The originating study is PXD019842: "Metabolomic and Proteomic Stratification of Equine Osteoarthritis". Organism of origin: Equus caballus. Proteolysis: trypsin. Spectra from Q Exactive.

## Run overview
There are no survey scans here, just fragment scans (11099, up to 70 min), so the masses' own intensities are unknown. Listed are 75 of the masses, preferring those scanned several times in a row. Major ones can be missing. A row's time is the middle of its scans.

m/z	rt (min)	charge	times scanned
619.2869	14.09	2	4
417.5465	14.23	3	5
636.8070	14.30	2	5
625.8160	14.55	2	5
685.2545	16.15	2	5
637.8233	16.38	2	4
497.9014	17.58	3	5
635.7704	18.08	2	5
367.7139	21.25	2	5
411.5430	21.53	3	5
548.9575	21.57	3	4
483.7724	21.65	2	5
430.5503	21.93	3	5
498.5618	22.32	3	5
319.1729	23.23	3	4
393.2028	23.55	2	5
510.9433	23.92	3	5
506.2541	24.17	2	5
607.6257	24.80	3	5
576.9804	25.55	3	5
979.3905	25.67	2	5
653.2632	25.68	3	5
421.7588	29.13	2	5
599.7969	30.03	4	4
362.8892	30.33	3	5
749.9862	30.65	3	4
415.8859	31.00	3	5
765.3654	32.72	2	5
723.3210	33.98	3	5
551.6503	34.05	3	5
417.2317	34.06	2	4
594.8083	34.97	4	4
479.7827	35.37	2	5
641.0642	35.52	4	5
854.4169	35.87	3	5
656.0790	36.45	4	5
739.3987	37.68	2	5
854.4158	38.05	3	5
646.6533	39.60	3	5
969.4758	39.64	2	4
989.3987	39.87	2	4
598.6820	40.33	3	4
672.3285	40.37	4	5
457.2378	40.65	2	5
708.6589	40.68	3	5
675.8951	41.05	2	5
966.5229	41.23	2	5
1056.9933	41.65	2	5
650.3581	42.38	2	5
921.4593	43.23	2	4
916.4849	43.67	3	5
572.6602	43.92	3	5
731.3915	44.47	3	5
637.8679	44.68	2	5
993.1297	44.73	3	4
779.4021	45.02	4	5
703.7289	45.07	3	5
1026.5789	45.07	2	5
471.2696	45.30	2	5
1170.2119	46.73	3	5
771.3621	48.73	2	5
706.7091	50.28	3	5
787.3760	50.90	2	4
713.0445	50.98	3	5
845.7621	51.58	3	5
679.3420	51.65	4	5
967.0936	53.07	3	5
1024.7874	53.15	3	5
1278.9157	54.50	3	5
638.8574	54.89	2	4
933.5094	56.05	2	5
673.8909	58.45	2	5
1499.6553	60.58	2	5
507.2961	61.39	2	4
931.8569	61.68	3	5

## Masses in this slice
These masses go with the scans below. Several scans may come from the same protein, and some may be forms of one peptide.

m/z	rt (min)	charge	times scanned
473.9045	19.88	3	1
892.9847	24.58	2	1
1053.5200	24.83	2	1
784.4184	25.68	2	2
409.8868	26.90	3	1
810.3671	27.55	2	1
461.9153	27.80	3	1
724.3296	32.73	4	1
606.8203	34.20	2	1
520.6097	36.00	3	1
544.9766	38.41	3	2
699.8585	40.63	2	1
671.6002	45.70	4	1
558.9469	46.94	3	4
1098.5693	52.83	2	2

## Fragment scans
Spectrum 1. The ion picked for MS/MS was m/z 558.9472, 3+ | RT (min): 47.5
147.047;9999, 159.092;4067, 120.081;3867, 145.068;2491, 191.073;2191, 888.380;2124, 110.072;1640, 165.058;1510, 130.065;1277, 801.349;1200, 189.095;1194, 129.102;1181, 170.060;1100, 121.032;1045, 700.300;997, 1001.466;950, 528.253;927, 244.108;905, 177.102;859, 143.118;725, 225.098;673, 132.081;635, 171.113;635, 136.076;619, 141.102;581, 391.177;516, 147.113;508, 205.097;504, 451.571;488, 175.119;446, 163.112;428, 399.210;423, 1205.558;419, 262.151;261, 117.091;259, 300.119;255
Fragment matches:
- y1, 175.119
- y2, 262.151
- y3, 399.210
- y4, 528.253
- y6, 700.300
- y7, 801.349
- y8, 888.380
- y9, 1001.466
- y11, 1205.558
- b2, 171.113
- a2, 143.118
- internal WGF, 391.177
- Imm-H, 110.072
- Imm-F, 120.081
- Imm-W, 159.092
Possible sequences:
* LGIWGFLSTGDEHSR - firm
Protein: Carboxylic ester hydrolase (LOC100050685, A0A9L0SFT5)

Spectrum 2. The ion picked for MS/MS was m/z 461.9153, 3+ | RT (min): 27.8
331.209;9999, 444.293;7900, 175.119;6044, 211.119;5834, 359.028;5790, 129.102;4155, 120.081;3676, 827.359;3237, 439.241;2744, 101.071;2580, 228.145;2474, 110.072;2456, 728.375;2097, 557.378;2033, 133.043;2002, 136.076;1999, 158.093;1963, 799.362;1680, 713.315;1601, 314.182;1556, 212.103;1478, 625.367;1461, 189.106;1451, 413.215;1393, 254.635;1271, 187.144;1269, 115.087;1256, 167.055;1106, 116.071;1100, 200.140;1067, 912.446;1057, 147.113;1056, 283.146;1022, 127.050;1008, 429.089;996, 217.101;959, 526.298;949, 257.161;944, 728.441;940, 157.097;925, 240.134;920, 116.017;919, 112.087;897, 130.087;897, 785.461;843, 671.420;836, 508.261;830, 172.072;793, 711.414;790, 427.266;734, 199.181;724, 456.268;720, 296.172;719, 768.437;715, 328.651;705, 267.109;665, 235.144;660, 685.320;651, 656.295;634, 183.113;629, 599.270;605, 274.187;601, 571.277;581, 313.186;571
Fragment matches:
- y1, 175.119
- y2, 274.187
- y3, 331.209
- y4, 444.293
- y5, 557.378
- y6, 671.420
- y7, 728.441
- y8, 785.461
- b2, 228.145
- b4, 439.241
- b5, 599.270
- b6, 656.295
- b6²⁺, 328.651
- b7, 713.315
- b8, 827.359
- y1-NH3, 158.093
- y2-NH3, 257.161
- y3-NH3, 314.182
- y4-NH3, 427.266
- y7-NH3, 711.414
- y8-NH3, 768.437
- b2-NH3, 211.119
- a5, 571.277
- a7, 685.320
- a8, 799.362
- internal GV-CO, 129.102
- internal GV, 157.097
- internal GN, 172.072
- internal PN, 212.103
- Imm-R-NH3, 112.087
- Imm-C(cam), 133.043
Possible sequences:
* ARPNC(+57.02)GGNLLGVR - firm
Protein: Aggrecan core protein (ACAN, F7C3C6)

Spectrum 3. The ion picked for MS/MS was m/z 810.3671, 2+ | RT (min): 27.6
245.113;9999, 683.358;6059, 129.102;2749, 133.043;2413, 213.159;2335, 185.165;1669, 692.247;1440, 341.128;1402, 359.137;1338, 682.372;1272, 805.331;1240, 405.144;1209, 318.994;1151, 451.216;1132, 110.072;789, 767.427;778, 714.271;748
Fragment matches:
- y2, 245.113
- y3, 405.144
- b2, 213.159
- a2, 185.165
- internal C(+57.02)PT-H2O, 341.128
- internal C(+57.02)PT, 359.137
- Imm-C(cam), 133.043
Possible sequences:
* IVIKEC(+57.02)GGC(+57.02)PTC(+57.02)PE - tentative
Protein: a variant or close relative of Immunoglobulin heavy constant mu (IGHM, A0A5F5PLA4), if the peptide is right

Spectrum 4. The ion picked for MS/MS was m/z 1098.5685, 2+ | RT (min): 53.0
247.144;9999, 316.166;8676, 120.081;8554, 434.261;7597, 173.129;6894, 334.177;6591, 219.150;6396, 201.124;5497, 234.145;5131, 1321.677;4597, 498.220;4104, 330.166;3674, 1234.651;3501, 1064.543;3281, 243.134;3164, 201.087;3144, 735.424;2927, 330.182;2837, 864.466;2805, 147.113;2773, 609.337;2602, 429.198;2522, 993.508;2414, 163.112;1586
Fragment matches:
- y1, 147.113
- y2, 234.145
- y4, 434.261
- y7, 735.424
- y8, 864.466
- y9, 993.508
- y10, 1064.543
- y12, 1234.651
- y13, 1321.677
- b2, 247.144
- b3, 334.177
- b3-H2O, 316.166
- a2, 219.150
- internal SL-CO, 173.129
- internal EA, 201.087
- internal SL, 201.124
- internal LE, 243.134
- internal SLE, 330.166
- internal LEAD, 429.198
- Imm-F, 120.081
Possible sequences:
* VFSLEADLSGIAEETSLTVSK - firm
Protein: Serpin family A member 1 (SERPINA1, F7CYP1)

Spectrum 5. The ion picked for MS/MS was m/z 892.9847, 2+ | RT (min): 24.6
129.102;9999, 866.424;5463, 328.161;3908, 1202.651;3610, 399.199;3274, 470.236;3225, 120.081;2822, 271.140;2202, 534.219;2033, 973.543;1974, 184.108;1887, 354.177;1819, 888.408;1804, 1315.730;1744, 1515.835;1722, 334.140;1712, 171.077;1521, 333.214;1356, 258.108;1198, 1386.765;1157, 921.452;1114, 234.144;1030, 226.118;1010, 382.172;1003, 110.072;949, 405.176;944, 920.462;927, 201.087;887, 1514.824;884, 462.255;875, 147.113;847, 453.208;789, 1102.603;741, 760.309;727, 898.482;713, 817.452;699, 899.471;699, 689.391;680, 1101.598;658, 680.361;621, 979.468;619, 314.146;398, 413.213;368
Fragment matches:
- y1, 147.113
- y2, 234.144
- y6, 689.391
- y7, 817.452
- y9, 973.543
- y10, 1101.598
- y11, 1202.651
- y12, 1315.730
- y13, 1386.765
- y15, 1514.824
- b2, 271.140
- b3, 328.161
- b4, 399.199
- b5, 470.236
- b4-NH3, 382.172
- b5-NH3, 453.208
- a1, 129.102
- internal NGAA, 314.146
- internal QGVQ, 413.213
- y10 isotope, 1102.603
Possible sequences:
* (+57.02)-VNGAAITQGVQTTRPSK - fair
Protein: a variant or close relative of Immmunoglobulin lambda light chain variable region (IGL, A0A0A1E981), if the peptide is right

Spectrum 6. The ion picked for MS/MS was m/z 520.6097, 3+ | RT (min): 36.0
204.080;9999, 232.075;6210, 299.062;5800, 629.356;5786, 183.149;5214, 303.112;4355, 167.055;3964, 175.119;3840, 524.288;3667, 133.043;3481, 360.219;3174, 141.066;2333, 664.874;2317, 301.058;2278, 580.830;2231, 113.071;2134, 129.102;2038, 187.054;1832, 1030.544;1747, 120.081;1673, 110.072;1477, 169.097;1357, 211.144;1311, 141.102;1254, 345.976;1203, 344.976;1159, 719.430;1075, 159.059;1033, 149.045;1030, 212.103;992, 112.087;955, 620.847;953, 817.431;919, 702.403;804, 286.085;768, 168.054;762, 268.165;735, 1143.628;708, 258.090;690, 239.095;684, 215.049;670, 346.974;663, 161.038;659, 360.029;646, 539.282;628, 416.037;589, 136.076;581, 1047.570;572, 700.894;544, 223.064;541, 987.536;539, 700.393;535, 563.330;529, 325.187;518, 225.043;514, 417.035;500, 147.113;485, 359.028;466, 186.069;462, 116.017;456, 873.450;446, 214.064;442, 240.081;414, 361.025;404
Fragment matches:
- y1, 175.119
- y5, 719.430
- y5²⁺, 360.219
- y9, 1047.570
- y9²⁺, 524.288
- y10²⁺, 580.830
- y11²⁺, 629.356
- y12²⁺, 664.874
- y13²⁺, 700.393
- b2, 232.075
- b3, 303.112
- y5-NH3, 702.403
- y6-NH3, 817.431
- y9-NH3, 1030.544
- y10-NH3, 1143.628
- y11-NH3²⁺, 620.847
- b2-H2O, 214.064
- a1, 133.043
- a2, 204.080
- internal AP-CO, 141.102
- internal AP, 169.097
- internal PL-CO, 183.149
- internal PL, 211.144
- internal PLG, 268.165
- internal PLGG, 325.187
- internal PLGGVD, 539.282
- Imm-R-NH3, 112.087
- Imm-F, 120.081
- y13²⁺ isotope, 700.894
Possible sequences:
* C(+57.02)AAPLGGVDFQLRR - firm
Protein: Alpha-1-B glycoprotein (A1BG, F6VJR6)

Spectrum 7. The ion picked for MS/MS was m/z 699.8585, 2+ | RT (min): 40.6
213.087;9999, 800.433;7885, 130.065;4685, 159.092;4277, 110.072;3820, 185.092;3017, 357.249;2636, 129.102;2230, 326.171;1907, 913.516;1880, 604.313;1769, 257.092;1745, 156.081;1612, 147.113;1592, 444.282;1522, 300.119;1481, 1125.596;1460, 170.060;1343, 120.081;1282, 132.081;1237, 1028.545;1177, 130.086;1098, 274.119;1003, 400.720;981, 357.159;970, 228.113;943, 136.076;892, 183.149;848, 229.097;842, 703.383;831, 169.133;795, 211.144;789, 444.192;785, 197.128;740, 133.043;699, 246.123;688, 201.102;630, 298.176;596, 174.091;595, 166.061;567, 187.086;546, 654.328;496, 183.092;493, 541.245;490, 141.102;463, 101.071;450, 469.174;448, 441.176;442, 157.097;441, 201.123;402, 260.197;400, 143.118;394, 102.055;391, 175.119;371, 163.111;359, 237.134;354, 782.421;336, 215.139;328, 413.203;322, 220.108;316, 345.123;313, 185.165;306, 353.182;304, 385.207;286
Fragment matches:
- y1, 147.113
- y2, 260.197
- y3, 357.249
- y4, 444.282
- y5, 604.313
- y6, 703.383
- y7, 800.433
- y7²⁺, 400.720
- y8, 913.516
- y9, 1028.545
- y10, 1125.596
- b2, 274.119
- y1-H2O, 129.102
- y1-NH3, 130.086
- y7-H2O, 782.421
- a2, 246.123
- internal SPI, 298.176
- internal SPD, 300.119
- internal PDL, 326.171
- internal C(+57.02)SP, 345.123
- internal PVC(+57.02), 357.159
- internal SPDL, 413.203
- internal PVC(+57.02)S, 444.192
- internal PVC(+57.02)SP, 541.245
- internal PVC(+57.02)SPI, 654.328
- Imm-C(cam), 133.043
- Imm-W, 159.092
Possible sequences:
* WSPDLPVC(+57.02)SPIK - firm
Protein: Beta-2-glycoprotein 1 (APOH, F6Z041)

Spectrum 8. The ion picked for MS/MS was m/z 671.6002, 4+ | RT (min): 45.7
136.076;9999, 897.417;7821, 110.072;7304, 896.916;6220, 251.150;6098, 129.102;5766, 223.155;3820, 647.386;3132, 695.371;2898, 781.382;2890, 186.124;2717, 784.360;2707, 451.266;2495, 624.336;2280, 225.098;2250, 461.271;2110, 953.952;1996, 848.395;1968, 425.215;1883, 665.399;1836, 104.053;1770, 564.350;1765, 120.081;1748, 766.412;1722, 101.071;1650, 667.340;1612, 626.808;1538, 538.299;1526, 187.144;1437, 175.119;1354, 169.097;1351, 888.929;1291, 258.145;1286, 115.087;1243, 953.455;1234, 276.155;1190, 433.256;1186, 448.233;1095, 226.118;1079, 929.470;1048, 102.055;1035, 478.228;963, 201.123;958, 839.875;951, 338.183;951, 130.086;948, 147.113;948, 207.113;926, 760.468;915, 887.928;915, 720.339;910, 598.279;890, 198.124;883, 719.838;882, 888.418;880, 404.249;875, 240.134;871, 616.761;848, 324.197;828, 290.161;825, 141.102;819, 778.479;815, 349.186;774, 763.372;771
Fragment matches:
- y1, 147.113
- y2, 276.155
- y3, 404.249
- y4, 461.271
- y5, 624.336
- y6, 695.371
- y7, 766.412
- y8, 929.470
- y15²⁺, 887.928
- y16²⁺, 953.455
- b2, 251.150
- b3, 338.183
- b4, 451.266
- b5, 564.350
- b6, 665.399
- b7, 778.479
- y1-H2O, 129.102
- y1-NH3, 130.086
- y2-H2O, 258.145
- b4-H2O, 433.256
- b6-H2O, 647.386
- b6-H2O²⁺, 324.197
- b7-H2O, 760.468
- a2, 223.155
- parent-NH3⁴⁺, 667.340
- internal GK, 186.124
- internal LS, 201.123
- internal YGK, 349.186
- internal YGKE, 478.228
- Imm-Q, 101.071
- Imm-E, 102.055
- Imm-M, 104.053
- Imm-H, 110.072
- Imm-Y, 136.076
- y16²⁺ isotope, 953.952
Possible sequences:
* HLSLLTIMSNRLC(+57.02)SQYAAYGKEK - firm
Protein: Vitamin D-binding protein (GC, F6T0P6)
Likely also present: HSTVLENLPQEADRDEYQLLC(+57.02)R/4 at m/z 672.33, with y1 175.119, b2 225.098, b4 425.215, y3 448.233, b5 538.299, b7 781.382

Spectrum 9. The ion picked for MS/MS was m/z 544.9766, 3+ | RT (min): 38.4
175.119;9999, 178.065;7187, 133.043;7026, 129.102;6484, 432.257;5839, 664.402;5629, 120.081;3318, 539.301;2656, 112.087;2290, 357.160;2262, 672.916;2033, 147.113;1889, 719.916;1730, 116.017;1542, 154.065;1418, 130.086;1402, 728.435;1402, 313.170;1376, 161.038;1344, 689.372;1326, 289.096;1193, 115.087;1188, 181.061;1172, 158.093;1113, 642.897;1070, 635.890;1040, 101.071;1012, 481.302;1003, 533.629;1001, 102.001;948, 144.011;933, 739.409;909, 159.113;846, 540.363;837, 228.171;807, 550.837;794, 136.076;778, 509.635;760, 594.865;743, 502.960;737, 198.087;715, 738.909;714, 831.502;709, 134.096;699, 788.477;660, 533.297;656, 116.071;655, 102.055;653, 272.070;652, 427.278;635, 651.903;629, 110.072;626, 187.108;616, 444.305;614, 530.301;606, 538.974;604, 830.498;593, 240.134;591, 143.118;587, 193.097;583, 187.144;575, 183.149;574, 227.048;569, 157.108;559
Fragment matches:
- y1, 175.119
- y3, 444.305
- y8²⁺, 481.302
- y12²⁺, 672.916
- b2, 289.096
- y1-H2O, 157.108
- y1-NH3, 158.093
- y3-NH3, 427.278
- y4-NH3, 540.363
- y6-NH3, 788.477
- y9-NH3²⁺, 550.837
- y11-NH3²⁺, 635.890
- y12-NH3²⁺, 664.402
- y13-NH3²⁺, 728.435
- b2-NH3, 272.070
- a1, 133.043
- parent-H2O³⁺, 538.974
- parent-NH3³⁺, 539.301
- Imm-Q, 101.071
- Imm-R-NH3, 112.087
- Imm-F, 120.081
Possible sequences:
* C(+57.02)QGGLRGVTFLLRR - good
Protein: Alpha-1-B glycoprotein (A1BG, F6VJR6)

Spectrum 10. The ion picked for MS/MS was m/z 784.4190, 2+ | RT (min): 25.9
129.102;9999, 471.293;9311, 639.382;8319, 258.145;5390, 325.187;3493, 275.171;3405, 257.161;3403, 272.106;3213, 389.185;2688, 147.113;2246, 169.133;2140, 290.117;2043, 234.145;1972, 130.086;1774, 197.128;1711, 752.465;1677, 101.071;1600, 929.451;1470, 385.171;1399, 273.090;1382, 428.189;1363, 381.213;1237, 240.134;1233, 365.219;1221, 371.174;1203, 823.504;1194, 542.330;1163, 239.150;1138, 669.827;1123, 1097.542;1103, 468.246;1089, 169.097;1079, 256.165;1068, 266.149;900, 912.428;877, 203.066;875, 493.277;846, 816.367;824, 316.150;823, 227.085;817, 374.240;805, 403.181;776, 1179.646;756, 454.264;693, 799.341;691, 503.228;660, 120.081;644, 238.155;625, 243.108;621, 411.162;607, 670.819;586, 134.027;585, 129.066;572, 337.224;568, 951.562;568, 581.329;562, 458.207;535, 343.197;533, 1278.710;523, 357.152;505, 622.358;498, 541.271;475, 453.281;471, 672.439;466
Fragment matches: none made
Possible sequences: no peptide assigned

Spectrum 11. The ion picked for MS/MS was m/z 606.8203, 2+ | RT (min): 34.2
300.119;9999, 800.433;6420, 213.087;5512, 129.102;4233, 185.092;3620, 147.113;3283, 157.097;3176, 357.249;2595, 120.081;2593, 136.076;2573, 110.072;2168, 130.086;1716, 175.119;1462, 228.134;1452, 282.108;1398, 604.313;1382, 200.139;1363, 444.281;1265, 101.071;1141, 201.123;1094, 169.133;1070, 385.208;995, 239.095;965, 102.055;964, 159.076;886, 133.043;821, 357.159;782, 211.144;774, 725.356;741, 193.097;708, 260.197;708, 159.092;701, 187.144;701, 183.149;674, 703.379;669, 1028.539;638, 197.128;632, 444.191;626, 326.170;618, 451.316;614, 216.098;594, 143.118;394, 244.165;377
Relative to scan 7, the neutral mass is about 186.08 Da lighter. Recurring here: that scan's y1, y2, y3, y4, y5, y6, y7 and y9.
Fragment matches:
- y1, 147.113
- y2, 260.197
- y3, 357.249
- y4, 444.281
- y5, 604.313
- y6, 703.379
- y7, 800.433
- y9, 1028.539
- b2, 185.092
- b3, 300.119
- y1-H2O, 129.102
- y1-NH3, 130.086
- b3-H2O, 282.108
- a2, 157.097
- internal PV-CO, 169.133
- internal LP-CO, 183.149
- internal PV, 197.128
- internal LP, 211.144
- internal PD, 213.087
- internal PDL, 326.170
- internal PVC(+57.02), 357.159
- internal PVC(+57.02)S, 444.191
- Imm-C(cam), 133.043
Possible sequences:
* SPDLPVC(+57.02)SPIK - firm
Protein: Beta-2-glycoprotein 1 (APOH, F6Z041)

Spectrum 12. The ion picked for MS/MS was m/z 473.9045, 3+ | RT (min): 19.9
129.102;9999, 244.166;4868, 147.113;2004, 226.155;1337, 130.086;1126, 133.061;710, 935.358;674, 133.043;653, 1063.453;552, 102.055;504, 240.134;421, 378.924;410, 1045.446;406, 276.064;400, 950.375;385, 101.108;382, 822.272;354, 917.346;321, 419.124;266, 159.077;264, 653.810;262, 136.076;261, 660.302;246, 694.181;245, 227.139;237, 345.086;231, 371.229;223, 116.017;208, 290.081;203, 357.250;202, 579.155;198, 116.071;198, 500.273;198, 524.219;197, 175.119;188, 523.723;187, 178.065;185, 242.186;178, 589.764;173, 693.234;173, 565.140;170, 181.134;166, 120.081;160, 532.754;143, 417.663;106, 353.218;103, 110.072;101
Fragment matches:
- y1, 147.113
- y2, 244.166
- y3, 357.250
- y9²⁺, 589.764
- y10²⁺, 653.810
- b2, 242.186
- b7, 935.358
- b8, 1063.453
- y1-H2O, 129.102
- y1-NH3, 130.086
- y2-H2O, 226.155
- y2-NH3, 227.139
- b7-H2O, 917.346
- b8-H2O, 1045.446
- b8-NH3²⁺, 523.723
- internal EKI-H2O, 353.218
- internal EKI, 371.229
- internal C(+57.02)EE, 419.124
- internal EEKI, 500.273
- internal DC(+57.02)C(+57.02)E, 565.140
- internal C(+57.02)C(+57.02)EE, 579.155
- Imm-K, 101.108
- Imm-E, 102.055
- Imm-C(cam), 133.043
Possible sequences:
* IKDC(+57.02)C(+57.02)EEKIPK - firm
Protein: Afamin (AFM, F7B3I5)

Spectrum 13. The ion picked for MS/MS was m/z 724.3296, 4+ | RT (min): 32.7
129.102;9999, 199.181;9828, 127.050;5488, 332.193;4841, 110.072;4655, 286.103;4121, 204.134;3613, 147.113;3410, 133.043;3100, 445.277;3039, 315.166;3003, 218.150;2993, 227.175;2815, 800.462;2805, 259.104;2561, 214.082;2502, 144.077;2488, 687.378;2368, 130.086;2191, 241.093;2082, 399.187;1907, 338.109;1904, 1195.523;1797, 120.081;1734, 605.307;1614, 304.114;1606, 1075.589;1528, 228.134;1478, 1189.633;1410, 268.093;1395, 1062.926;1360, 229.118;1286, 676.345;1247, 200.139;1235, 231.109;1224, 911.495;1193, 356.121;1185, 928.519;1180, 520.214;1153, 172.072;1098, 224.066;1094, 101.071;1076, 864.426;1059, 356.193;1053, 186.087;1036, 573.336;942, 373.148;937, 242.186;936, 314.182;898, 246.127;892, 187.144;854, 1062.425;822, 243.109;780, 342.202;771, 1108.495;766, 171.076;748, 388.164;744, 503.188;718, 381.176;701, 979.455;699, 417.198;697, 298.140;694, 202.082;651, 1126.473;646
Fragment matches:
- y1, 147.113
- y2, 218.150
- y3, 332.193
- y4, 445.277
- y5, 605.307
- y6, 676.345
- y8, 864.426
- y9, 979.455
- y10, 1108.495
- y11, 1195.523
- y18²⁺, 1062.425
- y19²⁺, 1126.473
- b2, 227.175
- b3, 342.202
- y1-H2O, 129.102
- y1-NH3, 130.086
- y2-H2O, 200.139
- y3-H2O, 314.182
- y3-NH3, 315.166
- a2, 199.181
- internal DST-H2O, 286.103
- internal DST, 304.114
- internal C(+57.02)LN, 388.164
- internal LDST, 417.198
- Imm-H, 110.072
- Imm-C(cam), 133.043
- y18²⁺ isotope, 1062.926
Possible sequences:
* ILDSTLKNLDEC(+57.02)C(+57.02)HSEDSTAC(+57.02)LNAK - firm
Protein: Vitamin D-binding protein (GC, F6T0P6)

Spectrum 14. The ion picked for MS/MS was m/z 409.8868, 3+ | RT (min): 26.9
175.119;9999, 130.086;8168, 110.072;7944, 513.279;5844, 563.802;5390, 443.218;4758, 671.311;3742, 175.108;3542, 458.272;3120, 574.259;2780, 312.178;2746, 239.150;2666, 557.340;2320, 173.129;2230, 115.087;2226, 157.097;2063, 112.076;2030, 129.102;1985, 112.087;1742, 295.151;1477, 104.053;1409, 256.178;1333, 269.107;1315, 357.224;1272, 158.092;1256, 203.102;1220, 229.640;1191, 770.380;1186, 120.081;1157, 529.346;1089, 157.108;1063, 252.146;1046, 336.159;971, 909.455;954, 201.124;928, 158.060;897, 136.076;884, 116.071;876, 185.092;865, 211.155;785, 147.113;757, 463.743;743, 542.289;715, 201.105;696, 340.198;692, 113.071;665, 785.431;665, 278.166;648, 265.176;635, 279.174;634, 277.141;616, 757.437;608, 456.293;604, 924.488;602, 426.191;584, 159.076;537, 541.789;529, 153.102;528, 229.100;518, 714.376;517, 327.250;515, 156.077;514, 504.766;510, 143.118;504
Fragment matches:
- y1, 175.119
- y2, 312.178
- y3, 443.218
- y4, 574.259
- y5, 671.311
- y5²⁺, 336.159
- y6, 770.380
- y7²⁺, 463.743
- y8²⁺, 513.279
- y9²⁺, 563.802
- b2, 203.102
- b4, 458.272
- b4²⁺, 229.640
- b5, 557.340
- b5²⁺, 279.174
- b7, 785.431
- y1-H2O, 157.108
- y1-NH3, 158.092
- y2-NH3, 295.151
- y3-NH3, 426.191
- y7-NH3, 909.455
- y8-NH3²⁺, 504.766
- b2-H2O, 185.092
- a2, 175.108
- a5, 529.346
- a7, 757.437
- internal TV-CO, 173.129
- internal PM-CO, 201.105
- internal TV, 201.124
- internal PM, 229.100
- internal VR, 256.178
- internal MH, 269.107
- internal TVR, 357.224
- internal TVRV, 456.293
- Imm-M, 104.053
- Imm-H, 110.072
- Imm-R-NH3, 112.087
Possible sequences:
* TTVRVPMMHR - firm
Protein: Serpin family A member 1 (SERPINA1, F7CYP1)

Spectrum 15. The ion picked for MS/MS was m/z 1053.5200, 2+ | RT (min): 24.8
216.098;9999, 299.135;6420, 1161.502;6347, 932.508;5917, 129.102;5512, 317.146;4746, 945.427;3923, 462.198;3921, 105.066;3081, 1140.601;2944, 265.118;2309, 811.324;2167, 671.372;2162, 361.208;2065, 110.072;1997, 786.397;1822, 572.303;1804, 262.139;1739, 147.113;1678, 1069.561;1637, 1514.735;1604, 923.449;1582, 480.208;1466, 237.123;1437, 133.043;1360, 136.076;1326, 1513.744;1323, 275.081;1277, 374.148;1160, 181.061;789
Fragment matches:
- y1, 147.113
- y2, 262.139
- y3, 361.208
- y9, 932.508
- y10, 1069.561
- y11, 1140.601
- y14, 1513.744
- b2, 216.098
- b3, 317.146
- b4, 480.208
- y1-H2O, 129.102
- b3-H2O, 299.135
- b4-H2O, 462.198
- internal TY-CO, 237.123
- internal TY, 265.118
- internal C(+57.02)N, 275.081
- internal C(+57.02)NV, 374.148
- internal PASSTK, 572.303
- Imm-H, 110.072
- Imm-C(cam), 133.043
- Imm-Y, 136.076
- y14 isotope, 1514.735
Possible sequences:
* SQTYIC(+57.02)NVAHPASSTKVDK - firm
Protein: Immunoglobulin heavy constant mu (IGHM, A0A5F5PLA4)

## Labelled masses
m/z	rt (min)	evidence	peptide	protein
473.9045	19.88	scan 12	IKDC(+57.02)C(+57.02)EEKIPK	AFM
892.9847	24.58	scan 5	(+57.02)-VNGAAITQGVQTTRPSK (uncertain)	a variant or close relative of IGL, if the peptide is right
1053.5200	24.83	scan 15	SQTYIC(+57.02)NVAHPASSTKVDK	IGHM
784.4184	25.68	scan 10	unknown	-
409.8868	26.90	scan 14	TTVRVPMMHR	SERPINA1
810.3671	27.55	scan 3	IVIKEC(+57.02)GGC(+57.02)PTC(+57.02)PE (uncertain)	a variant or close relative of IGHM, if the peptide is right
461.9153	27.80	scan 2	ARPNC(+57.02)GGNLLGVR	ACAN
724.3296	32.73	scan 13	ILDSTLKNLDEC(+57.02)C(+57.02)HSEDSTAC(+57.02)LNAK	Vitamin D-binding protein (F6T0P6)
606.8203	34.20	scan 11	SPDLPVC(+57.02)SPIK	APOH
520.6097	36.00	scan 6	C(+57.02)AAPLGGVDFQLRR	A1BG
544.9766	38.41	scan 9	C(+57.02)QGGLRGVTFLLRR	A1BG
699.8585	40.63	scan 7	WSPDLPVC(+57.02)SPIK	APOH
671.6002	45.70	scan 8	HLSLLTIMSNRLC(+57.02)SQYAAYGKEK	Vitamin D-binding protein (F6T0P6)
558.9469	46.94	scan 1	LGIWGFLSTGDEHSR	Carboxylic ester hydrolase (A0A9L0SFT5)
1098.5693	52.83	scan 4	VFSLEADLSGIAEETSLTVSK	SERPINA1

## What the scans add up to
- Scans 4 and 14: 2 peptides of Serpin family A member 1 (SERPINA1, F7CYP1). These scans cover residues 241-250 and 338-358 of its 421 residues.
- Scans 6 and 9: 2 peptides of Alpha-1-B glycoprotein (A1BG, F6VJR6). These scans cover residues 142-155 and 235-248 of its 506 residues.
- Scans 7 and 11: 2 peptides of Beta-2-glycoprotein 1 (APOH, F6Z041). These scans cover residues 130-141 of its 345 residues.
- Scans 8 and 13: 2 peptides of Vitamin D-binding protein (GC, F6T0P6). These scans cover residues 222-244 and 378-402 of its 488 residues.